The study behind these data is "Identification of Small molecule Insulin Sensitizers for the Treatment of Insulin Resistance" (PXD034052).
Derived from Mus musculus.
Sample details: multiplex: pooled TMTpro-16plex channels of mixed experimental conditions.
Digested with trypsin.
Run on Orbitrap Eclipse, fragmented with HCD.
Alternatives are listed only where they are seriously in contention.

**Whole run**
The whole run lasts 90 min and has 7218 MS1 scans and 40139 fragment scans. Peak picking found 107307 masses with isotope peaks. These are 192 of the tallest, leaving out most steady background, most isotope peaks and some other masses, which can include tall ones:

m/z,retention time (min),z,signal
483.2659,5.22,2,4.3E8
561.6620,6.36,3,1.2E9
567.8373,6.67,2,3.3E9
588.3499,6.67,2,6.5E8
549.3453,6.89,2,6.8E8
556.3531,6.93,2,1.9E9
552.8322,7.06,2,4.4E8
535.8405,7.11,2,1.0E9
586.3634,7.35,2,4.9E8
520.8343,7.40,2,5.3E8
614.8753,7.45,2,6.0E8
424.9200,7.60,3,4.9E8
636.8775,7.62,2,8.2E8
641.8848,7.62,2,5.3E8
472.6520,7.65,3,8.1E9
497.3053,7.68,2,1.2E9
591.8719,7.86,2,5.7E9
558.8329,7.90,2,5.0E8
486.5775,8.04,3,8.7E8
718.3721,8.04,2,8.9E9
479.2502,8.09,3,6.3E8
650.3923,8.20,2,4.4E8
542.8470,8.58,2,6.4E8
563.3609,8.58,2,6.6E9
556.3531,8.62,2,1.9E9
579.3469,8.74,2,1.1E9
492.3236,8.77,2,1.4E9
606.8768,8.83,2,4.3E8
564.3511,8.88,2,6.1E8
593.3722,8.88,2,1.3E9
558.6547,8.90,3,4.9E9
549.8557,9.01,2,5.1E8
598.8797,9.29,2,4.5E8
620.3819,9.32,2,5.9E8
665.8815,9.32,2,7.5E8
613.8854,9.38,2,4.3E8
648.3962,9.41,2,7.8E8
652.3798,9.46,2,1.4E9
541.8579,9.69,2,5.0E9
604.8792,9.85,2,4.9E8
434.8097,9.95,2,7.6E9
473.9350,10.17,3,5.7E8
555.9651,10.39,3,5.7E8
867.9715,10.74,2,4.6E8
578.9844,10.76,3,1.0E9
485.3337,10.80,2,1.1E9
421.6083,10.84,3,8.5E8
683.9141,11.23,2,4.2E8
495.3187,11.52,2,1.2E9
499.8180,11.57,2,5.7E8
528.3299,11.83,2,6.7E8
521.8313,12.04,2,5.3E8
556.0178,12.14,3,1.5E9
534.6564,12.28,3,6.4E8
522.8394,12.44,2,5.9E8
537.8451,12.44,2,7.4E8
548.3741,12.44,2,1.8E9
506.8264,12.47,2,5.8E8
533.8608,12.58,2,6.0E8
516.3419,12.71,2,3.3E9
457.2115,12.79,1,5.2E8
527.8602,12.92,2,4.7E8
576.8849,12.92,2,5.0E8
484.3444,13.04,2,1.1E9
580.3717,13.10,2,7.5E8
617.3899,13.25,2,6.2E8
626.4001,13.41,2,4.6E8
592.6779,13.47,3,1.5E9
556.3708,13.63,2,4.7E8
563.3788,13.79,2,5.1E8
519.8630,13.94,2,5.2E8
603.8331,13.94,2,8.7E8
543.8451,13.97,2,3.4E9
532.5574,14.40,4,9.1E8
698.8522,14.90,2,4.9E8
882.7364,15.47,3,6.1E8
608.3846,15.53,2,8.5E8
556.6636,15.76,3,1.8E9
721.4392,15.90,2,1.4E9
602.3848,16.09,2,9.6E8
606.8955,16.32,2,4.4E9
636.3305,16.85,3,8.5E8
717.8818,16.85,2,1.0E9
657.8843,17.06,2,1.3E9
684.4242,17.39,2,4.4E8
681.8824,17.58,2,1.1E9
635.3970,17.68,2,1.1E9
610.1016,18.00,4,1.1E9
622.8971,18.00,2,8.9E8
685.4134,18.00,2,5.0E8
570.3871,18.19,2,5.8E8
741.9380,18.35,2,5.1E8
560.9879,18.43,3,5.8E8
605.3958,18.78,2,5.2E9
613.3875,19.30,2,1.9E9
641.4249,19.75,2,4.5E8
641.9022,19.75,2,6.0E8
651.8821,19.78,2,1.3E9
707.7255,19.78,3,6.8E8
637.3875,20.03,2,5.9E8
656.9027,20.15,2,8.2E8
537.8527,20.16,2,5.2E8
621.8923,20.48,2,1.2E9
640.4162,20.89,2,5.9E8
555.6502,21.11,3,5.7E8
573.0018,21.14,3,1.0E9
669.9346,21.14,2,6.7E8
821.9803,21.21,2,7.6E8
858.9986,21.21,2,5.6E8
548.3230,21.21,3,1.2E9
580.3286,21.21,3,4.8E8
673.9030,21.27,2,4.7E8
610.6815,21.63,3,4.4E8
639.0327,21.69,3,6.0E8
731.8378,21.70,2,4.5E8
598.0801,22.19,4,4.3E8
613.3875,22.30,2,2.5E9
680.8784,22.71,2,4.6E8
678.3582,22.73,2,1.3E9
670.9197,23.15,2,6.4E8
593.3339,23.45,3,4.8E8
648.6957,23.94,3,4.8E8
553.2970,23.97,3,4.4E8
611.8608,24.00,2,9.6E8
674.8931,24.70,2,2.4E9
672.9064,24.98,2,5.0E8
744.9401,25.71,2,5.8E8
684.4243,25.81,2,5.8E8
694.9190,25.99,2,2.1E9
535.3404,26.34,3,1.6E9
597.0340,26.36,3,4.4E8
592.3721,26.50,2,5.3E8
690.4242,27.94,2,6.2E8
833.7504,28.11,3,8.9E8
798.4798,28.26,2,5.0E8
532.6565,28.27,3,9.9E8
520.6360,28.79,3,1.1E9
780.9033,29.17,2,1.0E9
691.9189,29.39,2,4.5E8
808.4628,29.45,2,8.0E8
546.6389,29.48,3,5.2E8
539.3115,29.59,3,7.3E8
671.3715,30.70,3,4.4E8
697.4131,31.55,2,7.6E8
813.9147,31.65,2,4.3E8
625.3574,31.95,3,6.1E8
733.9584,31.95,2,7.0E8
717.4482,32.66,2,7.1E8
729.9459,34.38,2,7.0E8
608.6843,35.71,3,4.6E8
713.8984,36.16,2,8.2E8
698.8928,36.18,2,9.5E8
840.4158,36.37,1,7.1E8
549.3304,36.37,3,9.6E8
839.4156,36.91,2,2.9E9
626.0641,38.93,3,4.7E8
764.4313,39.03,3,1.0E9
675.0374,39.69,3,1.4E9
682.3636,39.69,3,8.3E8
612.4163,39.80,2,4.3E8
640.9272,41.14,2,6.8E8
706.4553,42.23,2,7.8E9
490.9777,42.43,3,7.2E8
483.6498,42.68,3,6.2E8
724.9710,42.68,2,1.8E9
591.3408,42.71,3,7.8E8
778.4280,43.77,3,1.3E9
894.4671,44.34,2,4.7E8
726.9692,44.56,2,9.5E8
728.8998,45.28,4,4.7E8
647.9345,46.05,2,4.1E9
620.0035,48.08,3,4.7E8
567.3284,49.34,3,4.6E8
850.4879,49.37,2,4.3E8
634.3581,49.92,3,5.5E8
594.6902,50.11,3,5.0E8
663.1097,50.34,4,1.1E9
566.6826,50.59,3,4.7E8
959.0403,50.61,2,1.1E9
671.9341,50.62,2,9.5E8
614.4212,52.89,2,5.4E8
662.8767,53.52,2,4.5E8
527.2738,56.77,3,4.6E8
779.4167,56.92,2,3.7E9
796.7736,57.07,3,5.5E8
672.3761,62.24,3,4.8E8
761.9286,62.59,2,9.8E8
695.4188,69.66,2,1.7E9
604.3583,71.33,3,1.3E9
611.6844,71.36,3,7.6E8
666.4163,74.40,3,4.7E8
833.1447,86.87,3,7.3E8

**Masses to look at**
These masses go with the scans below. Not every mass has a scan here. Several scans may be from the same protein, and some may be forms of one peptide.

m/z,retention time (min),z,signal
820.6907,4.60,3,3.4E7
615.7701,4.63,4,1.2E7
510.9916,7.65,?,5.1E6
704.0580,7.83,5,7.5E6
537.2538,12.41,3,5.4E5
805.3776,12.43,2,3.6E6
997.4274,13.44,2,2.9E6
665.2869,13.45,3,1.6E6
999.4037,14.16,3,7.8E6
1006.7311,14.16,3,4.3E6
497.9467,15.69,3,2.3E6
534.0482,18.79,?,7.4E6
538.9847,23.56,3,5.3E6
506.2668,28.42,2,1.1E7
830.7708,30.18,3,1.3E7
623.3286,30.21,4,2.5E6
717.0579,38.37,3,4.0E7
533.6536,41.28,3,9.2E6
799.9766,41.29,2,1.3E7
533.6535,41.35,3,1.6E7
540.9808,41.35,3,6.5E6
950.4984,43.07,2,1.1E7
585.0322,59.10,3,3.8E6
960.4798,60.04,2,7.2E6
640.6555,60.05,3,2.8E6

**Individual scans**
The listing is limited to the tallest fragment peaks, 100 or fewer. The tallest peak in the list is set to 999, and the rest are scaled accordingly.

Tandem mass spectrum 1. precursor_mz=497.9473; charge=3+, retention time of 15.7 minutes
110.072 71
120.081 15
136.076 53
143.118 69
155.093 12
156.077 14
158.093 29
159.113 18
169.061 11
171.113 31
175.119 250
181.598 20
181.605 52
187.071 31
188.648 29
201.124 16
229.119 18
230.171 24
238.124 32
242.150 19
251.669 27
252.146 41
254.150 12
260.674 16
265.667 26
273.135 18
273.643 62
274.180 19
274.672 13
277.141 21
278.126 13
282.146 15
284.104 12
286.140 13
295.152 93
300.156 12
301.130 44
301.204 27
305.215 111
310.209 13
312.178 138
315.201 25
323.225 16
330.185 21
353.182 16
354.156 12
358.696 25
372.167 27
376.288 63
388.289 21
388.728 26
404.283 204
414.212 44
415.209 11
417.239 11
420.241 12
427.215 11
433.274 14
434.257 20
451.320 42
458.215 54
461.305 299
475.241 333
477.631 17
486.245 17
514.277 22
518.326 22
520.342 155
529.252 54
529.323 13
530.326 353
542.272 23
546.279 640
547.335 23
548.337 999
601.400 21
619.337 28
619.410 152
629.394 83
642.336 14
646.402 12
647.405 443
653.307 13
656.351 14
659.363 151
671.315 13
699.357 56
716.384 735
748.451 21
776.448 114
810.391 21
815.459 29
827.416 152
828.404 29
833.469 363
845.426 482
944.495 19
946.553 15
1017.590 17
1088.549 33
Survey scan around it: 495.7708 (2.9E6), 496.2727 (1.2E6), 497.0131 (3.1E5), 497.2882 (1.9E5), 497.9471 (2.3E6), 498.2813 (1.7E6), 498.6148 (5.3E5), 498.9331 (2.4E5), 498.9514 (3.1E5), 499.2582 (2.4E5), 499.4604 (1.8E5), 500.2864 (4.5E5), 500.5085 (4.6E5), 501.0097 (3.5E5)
Peak assignments:
175.12 → y1
312.18 → y2
475.24 → y3
238.12 → y3(2+)
546.28 → y4
273.64 → y4(2+)
659.36 → y5
330.19 → y5(2+)
716.38 → y6
358.70 → y6(2+)
845.43 → y7
944.50 → y8
1088.55 → y10
404.28 → b1
461.31 → b2
548.34 → b3
647.41 → b4
776.45 → b5
833.47 → b6
946.55 → b7
1017.59 → b8
158.09 → y1-NH3
295.15 → y2-NH3
458.22 → y3-NH3
529.25 → y4-NH3
642.34 → y5-NH3
699.36 → y6-NH3
827.42 → y7-H2O
828.40 → y7-NH3
414.21 → y7-H2O(2+)
530.33 → b3-H2O
629.39 → b4-H2O
815.46 → b6-H2O
376.29 → a1
520.34 → a3
619.41 → a4
748.45 → a5
143.12 → internal GL-CO
169.06 → internal EG-H2O
171.11 → internal GL
187.07 → internal EG
201.12 → internal VE-CO
229.12 → internal VE
242.15 → internal GLA
273.14 → internal YH-CO
282.15 → internal EGL-H2O
286.14 → internal VEG
300.16 → internal EGL
301.13 → internal YH
372.17 → internal AYH
110.07 → imm(H)
136.08 → imm(Y)
305.22 → tag ion
Proposed peptides:
  (tmtpro)-VGSVEGLAYHR [0.99]

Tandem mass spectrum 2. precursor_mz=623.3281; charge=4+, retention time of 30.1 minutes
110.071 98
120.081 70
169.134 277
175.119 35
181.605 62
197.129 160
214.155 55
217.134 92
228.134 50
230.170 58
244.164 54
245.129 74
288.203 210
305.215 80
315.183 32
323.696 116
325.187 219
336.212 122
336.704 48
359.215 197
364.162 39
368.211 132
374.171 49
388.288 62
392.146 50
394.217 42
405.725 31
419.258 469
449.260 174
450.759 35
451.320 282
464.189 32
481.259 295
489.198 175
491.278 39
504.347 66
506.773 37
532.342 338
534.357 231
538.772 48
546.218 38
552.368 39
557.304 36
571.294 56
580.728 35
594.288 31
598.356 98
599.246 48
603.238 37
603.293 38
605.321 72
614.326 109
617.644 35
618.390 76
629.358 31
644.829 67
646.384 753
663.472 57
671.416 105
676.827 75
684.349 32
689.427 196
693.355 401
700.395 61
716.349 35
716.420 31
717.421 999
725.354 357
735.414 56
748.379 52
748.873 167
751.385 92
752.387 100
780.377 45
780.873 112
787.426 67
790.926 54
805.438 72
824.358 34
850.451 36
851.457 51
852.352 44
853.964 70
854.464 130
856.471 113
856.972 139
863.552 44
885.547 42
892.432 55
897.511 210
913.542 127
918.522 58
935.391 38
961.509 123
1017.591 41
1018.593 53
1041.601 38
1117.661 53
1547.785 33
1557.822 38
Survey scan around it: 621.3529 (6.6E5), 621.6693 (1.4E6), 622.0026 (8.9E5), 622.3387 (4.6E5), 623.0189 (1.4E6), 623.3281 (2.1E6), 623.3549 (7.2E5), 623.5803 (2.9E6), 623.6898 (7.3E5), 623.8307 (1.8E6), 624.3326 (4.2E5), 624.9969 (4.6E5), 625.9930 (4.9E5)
Peak assignments:
451.32 → y1
598.36 → y2
735.41 → y3
368.21 → y3(2+)
961.51 → y5
481.26 → y5(2+)
538.77 → y6(2+)
603.29 → y7(2+)
676.83 → y8(2+)
725.35 → y9(2+)
419.26 → b1
532.34 → b2
646.38 → b3
717.42 → b4
913.54 → b6
1041.60 → b7
534.36 → y2-CH4SO
671.42 → y3-CH4SO
336.21 → y3-CH4SO(2+)
897.51 → y5-CH4SO
449.26 → y5-CH4SO(2+)
506.77 → y6-CH4SO(2+)
571.29 → y7-CH4SO(2+)
594.29 → y7-H2O(2+)
644.83 → y8-CH4SO(2+)
693.36 → y9-CH4SO(2+)
716.35 → y9-H2O(2+)
780.38 → y10-H2O(2+)
780.87 → y10-NH3(2+)
629.36 → b3-NH3
700.40 → b4-NH3
504.35 → a2
618.39 → a3
689.43 → a4
885.55 → a6
169.13 → internal PV-CO
197.13 → internal PV
217.13 → internal PF-CO
228.13 → internal LN
245.13 → internal PF
325.19 → internal PVQ
364.16 → internal PEH
374.17 → internal PFE
392.15 → internal FED
489.20 → internal PFED
110.07 → imm(H)
120.08 → imm(F)
305.22 → tag ion
Proposed peptides:
  (tmtpro)-NLNAPVQPFEDPEHM(ox)K(tmtpro) [0.99]

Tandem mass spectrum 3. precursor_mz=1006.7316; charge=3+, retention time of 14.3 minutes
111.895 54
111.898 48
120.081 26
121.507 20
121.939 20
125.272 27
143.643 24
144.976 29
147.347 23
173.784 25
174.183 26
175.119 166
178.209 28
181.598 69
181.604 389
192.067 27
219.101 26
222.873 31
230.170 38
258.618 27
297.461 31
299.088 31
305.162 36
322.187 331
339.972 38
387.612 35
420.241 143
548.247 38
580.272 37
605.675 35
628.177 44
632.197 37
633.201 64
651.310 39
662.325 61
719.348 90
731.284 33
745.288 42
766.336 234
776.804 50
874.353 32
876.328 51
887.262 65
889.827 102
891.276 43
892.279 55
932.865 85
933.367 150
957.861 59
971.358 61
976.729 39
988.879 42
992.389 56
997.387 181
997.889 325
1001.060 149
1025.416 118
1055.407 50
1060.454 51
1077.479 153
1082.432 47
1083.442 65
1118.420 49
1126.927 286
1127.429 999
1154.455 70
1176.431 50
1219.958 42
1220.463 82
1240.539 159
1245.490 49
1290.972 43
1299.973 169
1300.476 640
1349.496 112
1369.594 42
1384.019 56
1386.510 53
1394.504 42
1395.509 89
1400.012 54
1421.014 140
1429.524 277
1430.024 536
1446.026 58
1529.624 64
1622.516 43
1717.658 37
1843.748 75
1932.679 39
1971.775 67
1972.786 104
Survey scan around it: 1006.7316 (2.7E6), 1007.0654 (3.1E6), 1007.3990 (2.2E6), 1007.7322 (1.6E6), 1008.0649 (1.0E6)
Peak assignments:
175.12 → y1
322.19 → y2
662.33 → y5
719.35 → y6
1077.48 → y9
1240.54 → y10
1369.59 → y11
1529.62 → y12
932.87 → y15(2+)
997.39 → y16(2+)
1126.93 → y19(2+)
1219.96 → y21(2+)
1299.97 → y22(2+)
420.24 → b1
580.27 → b2
651.31 → b3
766.34 → b4
1025.42 → b7
1154.46 → b8
305.16 → y2-NH3
548.25 → y4-NH3
1060.45 → y9-NH3
988.88 → y16-NH3(2+)
1118.42 → y19-NH3(2+)
1290.97 → y22-H2O(2+)
1001.06 → parent-NH3(3+)
120.08 → imm(F)
933.37 → y15(2+)+i
997.89 → y16(2+)+i
1220.46 → y21(2+)+i
Proposed peptides:
  (tmtpro)-DC(cam)ADGSDESPEC(cam)EYPTC(cam)GPNEFR + a sodium ion in place of a proton (+21.982 Da) (site open) [0.90]

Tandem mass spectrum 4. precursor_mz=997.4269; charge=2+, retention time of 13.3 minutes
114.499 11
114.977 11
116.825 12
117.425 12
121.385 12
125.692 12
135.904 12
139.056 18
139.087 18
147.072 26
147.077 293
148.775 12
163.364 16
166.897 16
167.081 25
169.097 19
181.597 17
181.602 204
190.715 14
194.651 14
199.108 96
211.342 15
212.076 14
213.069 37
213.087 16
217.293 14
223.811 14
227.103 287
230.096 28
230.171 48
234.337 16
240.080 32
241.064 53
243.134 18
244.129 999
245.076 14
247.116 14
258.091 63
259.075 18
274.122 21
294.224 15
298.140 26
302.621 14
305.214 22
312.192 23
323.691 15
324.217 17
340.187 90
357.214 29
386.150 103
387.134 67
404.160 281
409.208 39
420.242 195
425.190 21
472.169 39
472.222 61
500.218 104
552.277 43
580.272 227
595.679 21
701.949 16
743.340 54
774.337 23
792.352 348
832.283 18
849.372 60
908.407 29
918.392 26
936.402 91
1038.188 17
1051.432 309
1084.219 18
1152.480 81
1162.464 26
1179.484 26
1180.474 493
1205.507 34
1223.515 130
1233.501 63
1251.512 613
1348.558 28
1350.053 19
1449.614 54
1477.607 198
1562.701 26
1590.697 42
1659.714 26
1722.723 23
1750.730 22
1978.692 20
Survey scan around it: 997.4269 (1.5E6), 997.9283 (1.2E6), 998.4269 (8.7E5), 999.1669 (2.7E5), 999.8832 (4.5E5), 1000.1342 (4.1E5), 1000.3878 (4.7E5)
Peak assignments:
147.08 → y1
244.13 → y2
404.16 → y3
743.34 → y6
420.24 → b1
580.27 → b2
792.35 → b4
849.37 → b5
936.40 → b6
1051.43 → b7
1180.47 → b8
1251.51 → b9
1348.56 → b10
1477.61 → b11
1590.70 → b12
1750.73 → b13
227.10 → y2-NH3
386.15 → y3-H2O
387.13 → y3-NH3
500.22 → y4-NH3
774.34 → b4-H2O
918.39 → b6-H2O
1162.46 → b8-H2O
1233.50 → b9-H2O
552.28 → a2
908.41 → a6
1152.48 → a8
1223.52 → a9
1449.61 → a11
1562.70 → a12
1722.72 → a13
169.10 → internal AP
213.09 → internal PD
230.10 → internal C(cam)P-CO
243.13 → internal EI
245.08 → internal DE
258.09 → internal C(cam)P
274.12 → internal IC(cam)
298.14 → internal EAP
340.19 → internal PEI
472.17 → internal PDGSD
305.21 → tag ion
Proposed peptides:
  (tmtpro)-DC(cam)PDGSDEAPEIC(cam)PQ [0.99]

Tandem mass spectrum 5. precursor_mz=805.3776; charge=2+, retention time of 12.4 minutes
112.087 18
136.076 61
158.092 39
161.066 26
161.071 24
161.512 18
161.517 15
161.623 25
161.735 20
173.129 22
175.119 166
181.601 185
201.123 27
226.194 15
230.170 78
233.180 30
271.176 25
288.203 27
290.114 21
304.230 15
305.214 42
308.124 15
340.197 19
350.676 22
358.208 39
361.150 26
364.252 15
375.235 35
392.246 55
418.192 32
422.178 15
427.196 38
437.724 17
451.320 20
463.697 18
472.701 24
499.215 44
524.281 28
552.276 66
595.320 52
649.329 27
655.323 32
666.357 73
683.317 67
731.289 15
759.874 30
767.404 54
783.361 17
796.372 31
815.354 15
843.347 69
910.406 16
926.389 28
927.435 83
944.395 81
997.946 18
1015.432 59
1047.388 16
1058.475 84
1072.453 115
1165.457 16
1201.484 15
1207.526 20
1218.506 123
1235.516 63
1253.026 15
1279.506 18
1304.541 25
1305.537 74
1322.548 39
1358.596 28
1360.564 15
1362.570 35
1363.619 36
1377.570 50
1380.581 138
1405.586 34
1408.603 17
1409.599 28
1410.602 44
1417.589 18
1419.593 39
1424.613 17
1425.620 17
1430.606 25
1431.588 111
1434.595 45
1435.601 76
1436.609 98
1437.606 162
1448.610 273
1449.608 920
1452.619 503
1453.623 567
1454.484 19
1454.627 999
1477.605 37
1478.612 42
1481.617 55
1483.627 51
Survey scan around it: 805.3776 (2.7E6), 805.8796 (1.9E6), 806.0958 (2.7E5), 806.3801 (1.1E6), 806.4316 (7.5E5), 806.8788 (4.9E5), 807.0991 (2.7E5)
Peak assignments:
175.12 → y1
288.20 → y2
375.24 → y3
595.32 → y5
666.36 → y6
767.40 → y7
927.44 → y8
1058.48 → y9
1218.51 → y10
392.25 → b1
552.28 → b2
683.32 → b3
843.35 → b4
944.40 → b5
1015.43 → b6
1072.45 → b7
1235.52 → b8
1322.55 → b9
158.09 → y1-NH3
271.18 → y2-NH3
358.21 → y3-NH3
649.33 → y6-NH3
910.41 → y8-NH3
1201.48 → y10-NH3
926.39 → b5-H2O
1304.54 → b9-H2O
364.25 → a1
524.28 → a2
655.32 → a3
815.35 → a4
1207.53 → a8
796.37 → parent-H2O(2+)
290.11 → internal GYS-H2O
308.12 → internal GYS
112.09 → imm(R-NH3)
136.08 → imm(Y)
305.21 → tag ion
Proposed peptides:
  (tmtpro)-SC(cam)MC(cam)TAGYSLR [0.99]

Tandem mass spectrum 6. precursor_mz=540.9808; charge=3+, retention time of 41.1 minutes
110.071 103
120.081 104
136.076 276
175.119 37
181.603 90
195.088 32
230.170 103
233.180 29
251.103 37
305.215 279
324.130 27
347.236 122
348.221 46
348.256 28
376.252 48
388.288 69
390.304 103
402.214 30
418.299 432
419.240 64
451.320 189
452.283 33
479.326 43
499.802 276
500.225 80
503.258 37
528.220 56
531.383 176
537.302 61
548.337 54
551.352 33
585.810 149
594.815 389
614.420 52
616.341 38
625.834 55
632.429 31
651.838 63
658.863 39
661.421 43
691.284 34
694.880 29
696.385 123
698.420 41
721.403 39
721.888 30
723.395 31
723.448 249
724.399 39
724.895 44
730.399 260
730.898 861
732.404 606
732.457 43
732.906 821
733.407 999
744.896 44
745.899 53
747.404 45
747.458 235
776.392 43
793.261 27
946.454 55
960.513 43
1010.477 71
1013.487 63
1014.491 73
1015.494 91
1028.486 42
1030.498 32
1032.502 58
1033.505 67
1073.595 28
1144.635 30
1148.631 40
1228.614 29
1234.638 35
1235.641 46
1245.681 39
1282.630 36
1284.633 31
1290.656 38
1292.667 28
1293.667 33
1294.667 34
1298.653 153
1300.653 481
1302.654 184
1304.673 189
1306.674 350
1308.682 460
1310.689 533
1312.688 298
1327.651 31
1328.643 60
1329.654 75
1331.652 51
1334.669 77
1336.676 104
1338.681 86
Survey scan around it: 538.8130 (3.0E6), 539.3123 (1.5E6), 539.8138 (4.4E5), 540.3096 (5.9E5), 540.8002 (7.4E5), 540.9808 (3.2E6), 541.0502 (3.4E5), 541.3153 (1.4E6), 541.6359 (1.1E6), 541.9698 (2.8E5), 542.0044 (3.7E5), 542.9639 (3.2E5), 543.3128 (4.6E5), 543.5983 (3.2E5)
Peak assignments:
451.32 → y1
776.39 → y4
960.51 → y6
1073.60 → y7
537.30 → y7(2+)
1144.64 → y8
1245.68 → y9
376.25 → b1
548.34 → b3
661.42 → b4
732.46 → b5
348.26 → a1
305.22 → tag ion
Proposed peptides:
  (tmtpro)-ATALAIMGDK(tmtpro) with a sodium ion in place of a proton (+21.982 Da) (unlocalised) [0.40]

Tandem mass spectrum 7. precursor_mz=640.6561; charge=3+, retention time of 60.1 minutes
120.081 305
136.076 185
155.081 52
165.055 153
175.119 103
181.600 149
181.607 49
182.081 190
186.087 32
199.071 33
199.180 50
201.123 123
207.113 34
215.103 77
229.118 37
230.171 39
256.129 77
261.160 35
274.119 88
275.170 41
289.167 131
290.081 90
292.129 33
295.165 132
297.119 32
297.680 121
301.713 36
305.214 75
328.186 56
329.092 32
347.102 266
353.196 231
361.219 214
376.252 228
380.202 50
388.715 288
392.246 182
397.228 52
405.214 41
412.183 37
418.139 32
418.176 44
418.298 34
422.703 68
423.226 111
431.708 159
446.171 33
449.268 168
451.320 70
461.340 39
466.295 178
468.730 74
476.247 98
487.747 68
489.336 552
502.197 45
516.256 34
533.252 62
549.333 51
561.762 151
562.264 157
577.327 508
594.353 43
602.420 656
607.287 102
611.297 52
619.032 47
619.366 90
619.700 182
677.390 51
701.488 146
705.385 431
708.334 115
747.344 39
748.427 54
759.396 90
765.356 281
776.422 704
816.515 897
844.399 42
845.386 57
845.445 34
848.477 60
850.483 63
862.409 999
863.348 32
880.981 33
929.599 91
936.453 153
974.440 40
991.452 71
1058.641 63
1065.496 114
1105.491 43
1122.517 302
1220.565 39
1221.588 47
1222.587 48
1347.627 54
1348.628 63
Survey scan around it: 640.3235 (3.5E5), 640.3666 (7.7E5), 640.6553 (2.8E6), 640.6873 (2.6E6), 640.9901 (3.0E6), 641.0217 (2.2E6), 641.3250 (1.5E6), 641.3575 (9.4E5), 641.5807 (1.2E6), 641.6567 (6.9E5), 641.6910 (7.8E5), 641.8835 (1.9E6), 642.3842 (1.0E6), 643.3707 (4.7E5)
Peak assignments:
182.08 → y1
295.17 → y2
392.25 → b1
449.27 → b2
577.33 → b3
705.39 → b4
776.42 → b5
936.45 → b6
1065.50 → b7
1122.52 → b8
1221.59 → b9
759.40 → b5-NH3
1105.49 → b8-NH3
1347.63 → b11-H2O
549.33 → a3
677.39 → a4
748.43 → a5
274.12 → internal GSF-H2O
292.13 → internal GSF
329.09 → internal C(cam)EG-H2O
347.10 → internal C(cam)EG
405.21 → internal GSFL
418.14 → internal AC(cam)EG
446.17 → internal C(cam)EGV
120.08 → imm(F)
136.08 → imm(Y)
305.21 → tag ion
1222.59 → b9+i
1348.63 → b11-H2O+i
Proposed peptides:
  (tmtpro)-SGQQAC(cam)EGVGSFLLY [0.99]

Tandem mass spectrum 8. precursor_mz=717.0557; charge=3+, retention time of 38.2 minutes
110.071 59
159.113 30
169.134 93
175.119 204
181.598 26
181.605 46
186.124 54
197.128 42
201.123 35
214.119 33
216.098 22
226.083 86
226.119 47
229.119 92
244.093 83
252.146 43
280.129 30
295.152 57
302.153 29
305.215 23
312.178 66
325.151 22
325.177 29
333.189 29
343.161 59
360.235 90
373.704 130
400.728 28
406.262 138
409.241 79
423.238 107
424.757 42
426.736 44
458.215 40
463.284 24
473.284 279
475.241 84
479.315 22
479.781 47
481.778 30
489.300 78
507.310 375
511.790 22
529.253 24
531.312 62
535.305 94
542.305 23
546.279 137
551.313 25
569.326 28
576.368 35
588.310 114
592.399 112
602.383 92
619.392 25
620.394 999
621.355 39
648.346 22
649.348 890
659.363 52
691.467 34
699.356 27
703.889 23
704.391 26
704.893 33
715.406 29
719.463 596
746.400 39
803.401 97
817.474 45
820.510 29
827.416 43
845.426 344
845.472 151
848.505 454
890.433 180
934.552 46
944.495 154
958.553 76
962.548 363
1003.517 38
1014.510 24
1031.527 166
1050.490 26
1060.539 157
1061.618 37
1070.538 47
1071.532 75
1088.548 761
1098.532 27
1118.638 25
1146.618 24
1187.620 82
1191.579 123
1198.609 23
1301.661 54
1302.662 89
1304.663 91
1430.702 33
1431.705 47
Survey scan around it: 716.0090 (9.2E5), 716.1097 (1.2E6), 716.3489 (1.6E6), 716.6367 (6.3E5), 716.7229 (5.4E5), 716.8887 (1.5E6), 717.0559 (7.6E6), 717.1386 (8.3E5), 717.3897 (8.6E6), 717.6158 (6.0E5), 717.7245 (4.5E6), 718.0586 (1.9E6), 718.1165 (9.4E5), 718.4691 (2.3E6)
Relative to scan 1, this peptide measures about 657.33 Da heavier. The peaks in common include that scan's y1, y2, y3, y4, y5, y7, y8 and y10. Shifted by that mass: scan 1's b1 to 1061.62 (b7 here), b2 to 1118.64 (b8 here).
Peak assignments:
175.12 → y1
312.18 → y2
475.24 → y3
546.28 → y4
659.36 → y5
845.43 → y7
944.50 → y8
1031.53 → y9
1088.55 → y10
1187.62 → y11
1301.66 → y12
1430.70 → y13
406.26 → b1
507.31 → b2
620.39 → b3
719.46 → b4
848.51 → b5
962.55 → b6
1061.62 → b7
1118.64 → b8
295.15 → y2-NH3
458.22 → y3-NH3
529.25 → y4-NH3
699.36 → y6-NH3
827.42 → y7-H2O
1014.51 → y9-NH3
1070.54 → y10-H2O
1071.53 → y10-NH3
489.30 → b2-H2O
602.38 → b3-H2O
479.32 → a2
592.40 → a3
691.47 → a4
820.51 → a5
934.55 → a6
186.12 → internal NV-CO
201.12 → internal VE-CO
214.12 → internal NV
216.10 → internal EN-CO
226.08 → internal EN-H2O
229.12 → internal VE
244.09 → internal EN
325.15 → internal VEN-H2O
343.16 → internal VEN
110.07 → imm(H)
305.22 → tag ion
1431.71 → y13+i
Proposed peptides:
  (tmtpro)-TTIVENVGSVEGLAYHR [0.99]

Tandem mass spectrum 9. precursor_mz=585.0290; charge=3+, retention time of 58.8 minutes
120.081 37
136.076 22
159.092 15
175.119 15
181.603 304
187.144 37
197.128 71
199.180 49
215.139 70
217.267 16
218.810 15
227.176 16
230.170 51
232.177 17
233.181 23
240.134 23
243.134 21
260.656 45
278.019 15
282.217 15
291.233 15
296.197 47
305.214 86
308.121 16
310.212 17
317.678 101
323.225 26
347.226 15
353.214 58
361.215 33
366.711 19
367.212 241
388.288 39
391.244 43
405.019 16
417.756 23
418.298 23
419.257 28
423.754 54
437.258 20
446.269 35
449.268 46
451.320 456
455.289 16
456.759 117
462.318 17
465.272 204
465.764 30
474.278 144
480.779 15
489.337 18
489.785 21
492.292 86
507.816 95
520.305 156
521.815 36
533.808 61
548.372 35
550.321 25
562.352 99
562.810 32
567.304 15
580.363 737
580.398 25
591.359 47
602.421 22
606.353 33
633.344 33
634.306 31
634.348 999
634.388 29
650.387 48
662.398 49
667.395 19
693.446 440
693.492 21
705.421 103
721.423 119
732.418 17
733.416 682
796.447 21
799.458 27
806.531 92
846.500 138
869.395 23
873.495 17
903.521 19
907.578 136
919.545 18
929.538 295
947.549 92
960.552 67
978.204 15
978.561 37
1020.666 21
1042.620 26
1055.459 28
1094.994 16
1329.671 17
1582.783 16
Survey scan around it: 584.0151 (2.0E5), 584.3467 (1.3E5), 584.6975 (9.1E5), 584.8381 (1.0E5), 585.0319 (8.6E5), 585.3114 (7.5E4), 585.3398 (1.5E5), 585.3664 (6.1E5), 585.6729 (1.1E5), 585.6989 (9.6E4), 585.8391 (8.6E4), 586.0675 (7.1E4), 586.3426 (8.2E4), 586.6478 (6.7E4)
Peak assignments:
451.32 → y1
580.36 → y2
693.45 → y3
347.23 → y3(2+)
806.53 → y4
907.58 → y5
1020.67 → y6
449.27 → b2
520.31 → b3
634.35 → b4
733.42 → b5
846.50 → b6
947.55 → b7
562.35 → y2-H2O
929.54 → b7-H2O
1042.62 → b8-H2O
606.35 → a4
705.42 → a5
187.14 → internal LT-CO
197.13 → internal LT-H2O
199.18 → internal LI-CO
215.14 → internal LT
227.18 → internal LI
243.13 → internal IE
305.21 → tag ion
Proposed peptides:
  (tmtpro)-SGANVLTLIEK(tmtpro) [0.99]

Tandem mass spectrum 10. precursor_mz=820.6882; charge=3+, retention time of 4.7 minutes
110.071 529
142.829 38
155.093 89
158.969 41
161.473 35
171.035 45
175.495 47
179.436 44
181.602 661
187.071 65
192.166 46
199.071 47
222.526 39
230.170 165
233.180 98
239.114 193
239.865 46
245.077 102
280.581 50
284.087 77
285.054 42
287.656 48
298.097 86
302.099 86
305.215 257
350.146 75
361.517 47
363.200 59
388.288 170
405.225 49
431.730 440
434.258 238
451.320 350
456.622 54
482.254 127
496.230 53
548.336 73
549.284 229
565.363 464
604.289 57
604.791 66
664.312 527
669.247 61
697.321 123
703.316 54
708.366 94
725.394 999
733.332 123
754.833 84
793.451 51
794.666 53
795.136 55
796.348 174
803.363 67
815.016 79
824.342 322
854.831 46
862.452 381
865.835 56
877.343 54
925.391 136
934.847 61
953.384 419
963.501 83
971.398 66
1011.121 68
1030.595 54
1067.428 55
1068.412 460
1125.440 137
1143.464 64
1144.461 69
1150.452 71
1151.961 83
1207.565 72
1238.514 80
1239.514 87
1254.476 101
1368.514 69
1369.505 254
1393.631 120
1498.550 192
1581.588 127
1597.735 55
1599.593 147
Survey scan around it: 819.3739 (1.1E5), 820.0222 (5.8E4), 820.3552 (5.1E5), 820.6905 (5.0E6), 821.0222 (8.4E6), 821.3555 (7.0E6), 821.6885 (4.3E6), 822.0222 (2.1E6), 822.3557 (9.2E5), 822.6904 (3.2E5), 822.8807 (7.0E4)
Peak assignments:
451.32 → y1
565.36 → y2
725.39 → y3
363.20 → y3(2+)
862.45 → y4
431.73 → y4(2+)
963.50 → y5
482.25 → y5(2+)
1207.57 → y7
604.29 → y7(2+)
1393.63 → y9
697.32 → y9(2+)
434.26 → b1
549.28 → b2
664.31 → b3
824.34 → b4
953.38 → b5
1067.43 → b6
1368.51 → b9
548.34 → y2-NH3
708.37 → y3-NH3
1581.59 → b11-NH3
796.35 → a4
925.39 → a5
815.02 → parent-NH3(3+)
187.07 → internal GE
239.11 → internal TH
245.08 → internal ED
284.09 → internal GED-H2O
298.10 → internal HC(cam)
302.10 → internal GED
110.07 → imm(H)
305.22 → tag ion
604.79 → y7(2+)+i
Proposed peptides:
  (tmtpro)-EDDC(cam)ENGEDETHC(cam)NK(tmtpro) [0.99]

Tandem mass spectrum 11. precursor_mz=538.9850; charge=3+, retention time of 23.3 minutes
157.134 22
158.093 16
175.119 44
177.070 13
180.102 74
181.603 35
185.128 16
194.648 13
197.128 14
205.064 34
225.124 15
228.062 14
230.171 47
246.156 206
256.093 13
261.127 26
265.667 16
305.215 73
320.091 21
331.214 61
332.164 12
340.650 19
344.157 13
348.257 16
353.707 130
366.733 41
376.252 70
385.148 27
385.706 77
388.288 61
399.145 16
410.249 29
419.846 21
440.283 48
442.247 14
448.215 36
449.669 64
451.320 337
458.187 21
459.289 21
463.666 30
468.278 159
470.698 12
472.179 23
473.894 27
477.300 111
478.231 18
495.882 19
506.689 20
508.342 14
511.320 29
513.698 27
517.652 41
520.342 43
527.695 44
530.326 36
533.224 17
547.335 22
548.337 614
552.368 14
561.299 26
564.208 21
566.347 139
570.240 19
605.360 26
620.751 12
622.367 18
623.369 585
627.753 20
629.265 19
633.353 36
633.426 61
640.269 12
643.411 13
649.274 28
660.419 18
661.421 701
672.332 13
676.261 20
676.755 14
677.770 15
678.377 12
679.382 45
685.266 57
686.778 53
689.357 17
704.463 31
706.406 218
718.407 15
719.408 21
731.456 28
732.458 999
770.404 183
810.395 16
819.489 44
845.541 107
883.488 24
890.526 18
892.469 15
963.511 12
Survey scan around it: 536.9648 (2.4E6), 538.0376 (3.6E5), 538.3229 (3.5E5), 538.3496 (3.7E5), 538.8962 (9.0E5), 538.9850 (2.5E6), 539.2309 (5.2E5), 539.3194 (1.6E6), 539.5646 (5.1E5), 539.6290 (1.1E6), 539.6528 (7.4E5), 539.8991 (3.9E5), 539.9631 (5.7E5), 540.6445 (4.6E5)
Peak assignments:
451.32 → y1
566.35 → y2
623.37 → y3
770.40 → y4
385.71 → y4(2+)
883.49 → y5
442.25 → y5(2+)
376.25 → b1
477.30 → b2
548.34 → b3
661.42 → b4
732.46 → b5
845.54 → b6
605.36 → y3-H2O
706.41 → y4-CH4SO
353.71 → y4-CH4SO(2+)
819.49 → y5-CH4SO
410.25 → y5-CH4SO(2+)
890.53 → y6-CH4SO
459.29 → b2-H2O
530.33 → b3-H2O
643.41 → b4-H2O
348.26 → a1
520.34 → a3
633.43 → a4
704.46 → a5
517.65 → parent-CH4SO(3+)
157.13 → internal AL-CO
177.07 → internal M(ox)G-CO
185.13 → internal AL
205.06 → internal M(ox)G
261.13 → internal IM(ox)
320.09 → internal M(ox)GD
332.16 → internal AIM(ox)
305.22 → tag ion
Proposed peptides:
  (tmtpro)-ATALAIM(ox)GDK(tmtpro) [0.99]

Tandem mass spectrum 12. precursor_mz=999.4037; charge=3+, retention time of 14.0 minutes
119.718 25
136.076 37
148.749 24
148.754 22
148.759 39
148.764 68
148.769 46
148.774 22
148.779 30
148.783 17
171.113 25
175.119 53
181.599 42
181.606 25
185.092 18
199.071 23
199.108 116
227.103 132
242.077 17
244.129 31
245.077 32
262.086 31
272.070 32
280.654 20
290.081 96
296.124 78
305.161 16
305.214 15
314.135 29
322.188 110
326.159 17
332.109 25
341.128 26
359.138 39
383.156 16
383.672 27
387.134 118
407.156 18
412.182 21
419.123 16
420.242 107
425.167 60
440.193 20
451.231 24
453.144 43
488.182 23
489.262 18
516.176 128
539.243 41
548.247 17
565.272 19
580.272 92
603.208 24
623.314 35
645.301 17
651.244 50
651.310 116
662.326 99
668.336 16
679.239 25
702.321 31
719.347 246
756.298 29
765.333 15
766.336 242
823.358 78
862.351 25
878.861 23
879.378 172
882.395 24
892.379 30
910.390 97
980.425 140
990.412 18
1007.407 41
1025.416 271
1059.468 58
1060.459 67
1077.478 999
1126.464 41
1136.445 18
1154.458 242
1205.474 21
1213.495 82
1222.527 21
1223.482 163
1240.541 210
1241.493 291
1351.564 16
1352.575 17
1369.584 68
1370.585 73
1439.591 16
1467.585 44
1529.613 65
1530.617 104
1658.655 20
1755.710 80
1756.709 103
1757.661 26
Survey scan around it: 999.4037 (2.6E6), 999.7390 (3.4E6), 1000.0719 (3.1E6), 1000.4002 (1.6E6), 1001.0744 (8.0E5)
Relative to scan 3, the neutral mass is about 21.98 Da lighter. The peaks in common include scan 3's y1, y2, y5, y6, y9, y10, y11 and y12.
Peak assignments:
175.12 → y1
322.19 → y2
451.23 → y3
565.27 → y4
662.33 → y5
719.35 → y6
879.38 → y7
440.19 → y7(2+)
980.43 → y8
1077.48 → y9
539.24 → y9(2+)
1240.54 → y10
1369.58 → y11
1529.61 → y12
1658.66 → y13
1755.71 → y14
420.24 → b1
580.27 → b2
651.31 → b3
766.34 → b4
823.36 → b5
910.39 → b6
1025.42 → b7
1154.46 → b8
1241.49 → b9
1467.59 → b11
305.16 → y2-NH3
548.25 → y4-NH3
645.30 → y5-NH3
702.32 → y6-NH3
862.35 → y7-NH3
1059.47 → y9-H2O
1060.46 → y9-NH3
1222.53 → y10-H2O
1351.56 → y11-H2O
756.30 → y12-H2O(2+)
892.38 → b6-H2O
1007.41 → b7-H2O
1136.45 → b8-H2O
1223.48 → b9-H2O
623.31 → a3
882.40 → a6
1126.46 → a8
1213.50 → a9
1439.59 → a11
171.11 → internal PT-CO
185.09 → internal SP
199.11 → internal PT
227.10 → internal PE
245.08 → internal DE
262.09 → internal TC(cam)
272.07 → internal EC(cam)-H2O
290.08 → internal EC(cam)
296.12 → internal ESP-H2O
314.14 → internal ESP
332.11 → internal SDE
341.13 → internal PTC(cam)-H2O
359.14 → internal PTC(cam)
387.13 → internal PEC(cam)
419.12 → internal EC(cam)E
453.14 → internal C(cam)EY
516.18 → internal PEC(cam)E
679.24 → internal PEC(cam)EY
136.08 → imm(Y)
305.21 → tag ion
1352.58 → y11-H2O+i
1370.59 → y11+i
1530.62 → y12+i
1756.71 → y14+i
Proposed peptides:
  (tmtpro)-DC(cam)ADGSDESPEC(cam)EYPTC(cam)GPNEFR [0.99]

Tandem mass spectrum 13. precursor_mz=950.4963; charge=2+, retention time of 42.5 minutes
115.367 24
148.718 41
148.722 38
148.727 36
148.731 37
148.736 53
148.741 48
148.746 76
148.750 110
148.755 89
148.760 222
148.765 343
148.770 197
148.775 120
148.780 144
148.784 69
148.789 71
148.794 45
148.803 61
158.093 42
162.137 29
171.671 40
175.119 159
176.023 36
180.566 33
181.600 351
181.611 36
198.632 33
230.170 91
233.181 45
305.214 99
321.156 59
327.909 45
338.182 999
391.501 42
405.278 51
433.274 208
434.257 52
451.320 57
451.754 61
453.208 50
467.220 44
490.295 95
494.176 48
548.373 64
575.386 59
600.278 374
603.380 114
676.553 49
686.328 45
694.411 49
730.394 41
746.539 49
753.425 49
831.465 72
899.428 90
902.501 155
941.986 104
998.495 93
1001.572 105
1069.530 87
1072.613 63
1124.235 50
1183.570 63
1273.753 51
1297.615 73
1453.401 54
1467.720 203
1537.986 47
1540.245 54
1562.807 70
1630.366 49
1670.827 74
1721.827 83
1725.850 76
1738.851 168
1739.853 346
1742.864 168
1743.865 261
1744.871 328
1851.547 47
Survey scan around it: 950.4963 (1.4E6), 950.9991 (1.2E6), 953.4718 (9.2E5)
Peak assignments:
175.12 → y1
338.18 → y2
453.21 → y3
600.28 → y4
899.43 → y7
998.50 → y8
1069.53 → y9
1183.57 → y10
1297.62 → y11
1467.72 → y13
433.27 → b1
490.30 → b2
603.38 → b3
831.47 → b5
902.50 → b6
1001.57 → b7
1072.61 → b8
1562.81 → b12
158.09 → y1-NH3
321.16 → y2-NH3
405.28 → a1
575.39 → a3
941.99 → parent-NH3(2+)
305.21 → tag ion
Proposed peptides:
  (tmtpro)-QGLNNAVALDFDYR [0.99]

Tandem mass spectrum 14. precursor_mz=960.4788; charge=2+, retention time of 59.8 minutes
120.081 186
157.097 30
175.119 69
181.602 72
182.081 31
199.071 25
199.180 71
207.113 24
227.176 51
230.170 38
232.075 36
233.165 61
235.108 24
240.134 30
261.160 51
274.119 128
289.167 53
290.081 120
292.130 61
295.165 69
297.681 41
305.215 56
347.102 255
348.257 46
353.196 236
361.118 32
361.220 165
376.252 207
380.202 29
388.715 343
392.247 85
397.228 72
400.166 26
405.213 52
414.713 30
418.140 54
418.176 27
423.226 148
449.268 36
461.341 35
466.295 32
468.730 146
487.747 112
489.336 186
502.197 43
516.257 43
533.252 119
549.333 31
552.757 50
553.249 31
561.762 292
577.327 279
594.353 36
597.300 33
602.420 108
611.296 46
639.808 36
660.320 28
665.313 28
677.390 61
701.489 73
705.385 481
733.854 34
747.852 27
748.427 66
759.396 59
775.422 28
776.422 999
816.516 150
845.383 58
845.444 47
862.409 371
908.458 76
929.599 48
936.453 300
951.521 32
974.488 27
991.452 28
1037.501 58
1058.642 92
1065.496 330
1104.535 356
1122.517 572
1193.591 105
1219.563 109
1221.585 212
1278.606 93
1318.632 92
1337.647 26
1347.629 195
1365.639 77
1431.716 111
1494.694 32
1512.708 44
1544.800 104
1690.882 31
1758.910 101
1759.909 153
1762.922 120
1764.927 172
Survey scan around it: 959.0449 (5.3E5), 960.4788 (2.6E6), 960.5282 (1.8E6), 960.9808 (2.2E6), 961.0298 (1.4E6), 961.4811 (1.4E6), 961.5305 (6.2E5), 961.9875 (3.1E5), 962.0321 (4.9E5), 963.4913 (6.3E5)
Same neutral mass as scan 7, at another charge and at about the same time. Shared peaks include scan 7's b4, b5, b6, b7, b8, b9, y1 and y2.
Peak assignments:
182.08 → y1
295.17 → y2
392.25 → b1
449.27 → b2
577.33 → b3
705.39 → b4
776.42 → b5
936.45 → b6
1065.50 → b7
1122.52 → b8
1221.59 → b9
1278.61 → b10
1365.64 → b11
1512.71 → b12
759.40 → b5-NH3
1347.63 → b11-H2O
1494.69 → b12-H2O
549.33 → a3
677.39 → a4
748.43 → a5
908.46 → a6
1037.50 → a7
1193.59 → a9
1337.65 → a11
274.12 → internal GSF-H2O
292.13 → internal GSF
347.10 → internal C(cam)EG
361.12 → internal AC(cam)E
405.21 → internal GSFL
418.14 → internal AC(cam)EG
120.08 → imm(F)
305.22 → tag ion
Proposed peptides:
  (tmtpro)-SGQQAC(cam)EGVGSFLLY [0.99]

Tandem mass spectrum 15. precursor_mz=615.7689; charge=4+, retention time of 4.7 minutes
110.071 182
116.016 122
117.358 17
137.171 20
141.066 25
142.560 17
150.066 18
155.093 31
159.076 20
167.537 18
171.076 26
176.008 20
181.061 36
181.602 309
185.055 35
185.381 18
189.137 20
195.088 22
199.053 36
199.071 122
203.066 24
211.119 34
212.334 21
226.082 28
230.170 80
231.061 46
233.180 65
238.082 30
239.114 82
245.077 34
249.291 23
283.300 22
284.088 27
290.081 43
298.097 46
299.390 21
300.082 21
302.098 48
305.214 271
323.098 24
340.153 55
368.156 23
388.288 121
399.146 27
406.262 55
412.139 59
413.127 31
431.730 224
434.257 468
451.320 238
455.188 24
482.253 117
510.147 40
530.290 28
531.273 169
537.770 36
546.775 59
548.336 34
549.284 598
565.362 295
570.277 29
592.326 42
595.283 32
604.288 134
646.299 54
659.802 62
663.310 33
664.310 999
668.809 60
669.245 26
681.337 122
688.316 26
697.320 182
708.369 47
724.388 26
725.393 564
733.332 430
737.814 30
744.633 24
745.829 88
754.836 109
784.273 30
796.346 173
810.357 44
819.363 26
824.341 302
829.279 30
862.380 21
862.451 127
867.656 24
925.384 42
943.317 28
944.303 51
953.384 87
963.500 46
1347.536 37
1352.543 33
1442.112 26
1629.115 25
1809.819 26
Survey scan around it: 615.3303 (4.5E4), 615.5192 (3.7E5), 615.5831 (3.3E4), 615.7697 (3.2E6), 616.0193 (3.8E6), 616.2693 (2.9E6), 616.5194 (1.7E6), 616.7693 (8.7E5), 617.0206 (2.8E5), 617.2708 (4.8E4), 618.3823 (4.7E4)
The same neutral mass as scan 10, at another charge and at about the same time. Recurring here: scan 10's y2, y3, y4, y4(2+), y5, y5(2+), y7(2+) and y9(2+).
Peak assignments:
451.32 → y1
565.36 → y2
725.39 → y3
862.45 → y4
431.73 → y4(2+)
963.50 → y5
482.25 → y5(2+)
546.78 → y6(2+)
604.29 → y7(2+)
668.81 → y8(2+)
697.32 → y9(2+)
434.26 → b1
549.28 → b2
664.31 → b3
824.34 → b4
953.38 → b5
548.34 → y2-NH3
708.37 → y3-NH3
537.77 → y6-H2O(2+)
595.28 → y7-H2O(2+)
659.80 → y8-H2O(2+)
688.32 → y9-H2O(2+)
745.83 → y10-NH3(2+)
810.36 → y11-NH3(2+)
531.27 → b2-H2O
646.30 → b3-H2O
406.26 → a1
796.35 → a4
925.38 → a5
203.07 → internal DD-CO
211.12 → internal TH-CO
231.06 → internal DD
239.11 → internal TH
245.08 → internal ED
284.09 → internal GED-H2O
290.08 → internal C(cam)E
298.10 → internal HC(cam)
302.10 → internal GED
368.16 → internal ETH
399.15 → internal THC(cam)
412.14 → internal HC(cam)N
110.07 → imm(H)
305.21 → tag ion
Proposed peptides:
  (tmtpro)-EDDC(cam)ENGEDETHC(cam)NK(tmtpro) [0.99]

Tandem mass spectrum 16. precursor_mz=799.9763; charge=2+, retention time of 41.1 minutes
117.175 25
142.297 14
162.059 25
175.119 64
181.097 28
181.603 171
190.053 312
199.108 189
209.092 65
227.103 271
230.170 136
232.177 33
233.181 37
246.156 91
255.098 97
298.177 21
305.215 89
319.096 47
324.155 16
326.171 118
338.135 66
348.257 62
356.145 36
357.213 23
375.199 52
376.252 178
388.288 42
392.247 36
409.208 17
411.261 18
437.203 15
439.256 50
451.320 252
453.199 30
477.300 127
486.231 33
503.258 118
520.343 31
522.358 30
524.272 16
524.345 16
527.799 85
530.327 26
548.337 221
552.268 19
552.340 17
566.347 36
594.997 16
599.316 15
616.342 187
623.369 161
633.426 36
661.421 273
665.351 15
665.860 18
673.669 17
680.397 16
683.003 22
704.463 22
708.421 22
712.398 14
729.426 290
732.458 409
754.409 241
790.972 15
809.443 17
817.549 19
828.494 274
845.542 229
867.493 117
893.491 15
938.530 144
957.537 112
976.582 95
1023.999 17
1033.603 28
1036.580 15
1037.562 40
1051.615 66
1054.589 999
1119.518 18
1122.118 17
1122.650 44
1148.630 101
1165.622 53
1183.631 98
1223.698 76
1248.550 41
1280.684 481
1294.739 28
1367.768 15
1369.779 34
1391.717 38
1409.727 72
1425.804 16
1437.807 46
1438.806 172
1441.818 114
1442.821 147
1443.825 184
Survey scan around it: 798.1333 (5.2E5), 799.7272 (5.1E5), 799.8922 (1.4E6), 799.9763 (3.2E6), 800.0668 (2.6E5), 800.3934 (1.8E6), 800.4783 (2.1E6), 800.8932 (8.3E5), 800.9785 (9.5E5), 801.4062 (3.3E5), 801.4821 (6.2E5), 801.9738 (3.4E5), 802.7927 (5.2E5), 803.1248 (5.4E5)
Relative to scan 11, this peptide measures about 16.00 Da lighter. Shared peaks include that scan's b2, b3, b4, b5, b6, y1, y2 and y3. Shifted by that mass: that scan's y4 to 754.41, y5 to 867.49.
Peak assignments:
451.32 → y1
566.35 → y2
623.37 → y3
754.41 → y4
867.49 → y5
938.53 → y6
1051.62 → y7
1122.65 → y8
1223.70 → y9
376.25 → b1
477.30 → b2
548.34 → b3
661.42 → b4
732.46 → b5
845.54 → b6
976.58 → b7
1033.60 → b8
1148.63 → b9
530.33 → b3-H2O
348.26 → a1
520.34 → a3
633.43 → a4
704.46 → a5
817.55 → a6
790.97 → parent-H2O(2+)
357.21 → internal TALA
305.22 → tag ion
Proposed peptides:
  (tmtpro)-ATALAIMGDK(tmtpro) [0.99]

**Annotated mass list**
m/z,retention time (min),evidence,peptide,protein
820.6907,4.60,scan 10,(tmtpro)-EDDC(cam)ENGEDETHC(cam)NK(tmtpro),Lrp1
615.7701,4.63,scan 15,(tmtpro)-EDDC(cam)ENGEDETHC(cam)NK(tmtpro),Lrp1
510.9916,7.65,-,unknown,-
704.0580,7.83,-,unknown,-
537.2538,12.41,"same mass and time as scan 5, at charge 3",(tmtpro)-SC(cam)MC(cam)TAGYSLR,Lrp1
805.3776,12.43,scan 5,(tmtpro)-SC(cam)MC(cam)TAGYSLR,Lrp1
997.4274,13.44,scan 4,(tmtpro)-DC(cam)PDGSDEAPEIC(cam)PQ,Lrp1
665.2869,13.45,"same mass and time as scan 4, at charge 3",(tmtpro)-DC(cam)PDGSDEAPEIC(cam)PQ,Lrp1
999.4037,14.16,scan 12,(tmtpro)-DC(cam)ADGSDESPEC(cam)EYPTC(cam)GPNEFR,Lrp1
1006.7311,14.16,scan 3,(tmtpro)-DC(cam)ADGSDESPEC(cam)EYPTC(cam)GPNEFR with a sodium ion in place of a proton (+21.982 Da); the site is not settled,Lrp1
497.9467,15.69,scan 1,(tmtpro)-VGSVEGLAYHR,Lrp1 (or a close relative)
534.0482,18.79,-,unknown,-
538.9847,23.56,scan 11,(tmtpro)-ATALAIM(ox)GDK(tmtpro),Lrp1
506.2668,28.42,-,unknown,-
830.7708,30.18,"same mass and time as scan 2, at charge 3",(tmtpro)-NLNAPVQPFEDPEHM(ox)K(tmtpro),Lrp1
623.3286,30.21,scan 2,(tmtpro)-NLNAPVQPFEDPEHM(ox)K(tmtpro),Lrp1
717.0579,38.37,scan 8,(tmtpro)-TTIVENVGSVEGLAYHR,Lrp1
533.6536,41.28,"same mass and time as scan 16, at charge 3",(tmtpro)-ATALAIMGDK(tmtpro),Lrp1
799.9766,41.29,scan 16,(tmtpro)-ATALAIMGDK(tmtpro),Lrp1
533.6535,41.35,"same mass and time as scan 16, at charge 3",(tmtpro)-ATALAIMGDK(tmtpro),Lrp1
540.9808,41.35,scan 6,"(tmtpro)-ATALAIMGDK(tmtpro), carrying a sodium ion in place of a proton (+21.982 Da) at an undetermined site (only a guess)","Lrp1, if the peptide is right"
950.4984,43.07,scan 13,(tmtpro)-QGLNNAVALDFDYR,Lrp1
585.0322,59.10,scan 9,(tmtpro)-SGANVLTLIEK(tmtpro),Lrp1
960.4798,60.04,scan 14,(tmtpro)-SGQQAC(cam)EGVGSFLLY,Lrp1
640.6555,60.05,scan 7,(tmtpro)-SGQQAC(cam)EGVGSFLLY,Lrp1

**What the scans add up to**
- Scans 1, 2, 3, 4, 5, 7, 8, 9, 10, 11, 12, 13, 14, 15 and 16: 11 peptides of Prolow-density lipoprotein receptor-related protein 1 (Lrp1, Q91ZX7). These scans cover residues 53-67, 1790-1799, 1871-1896, 2220-2235, 2277-2293, 2365-2375, 2719-2733, 2843-2865 and 3055-3068 of its 4545 residues. 1 of the peptides could also come from a close relative. Scan 6 may belong here too.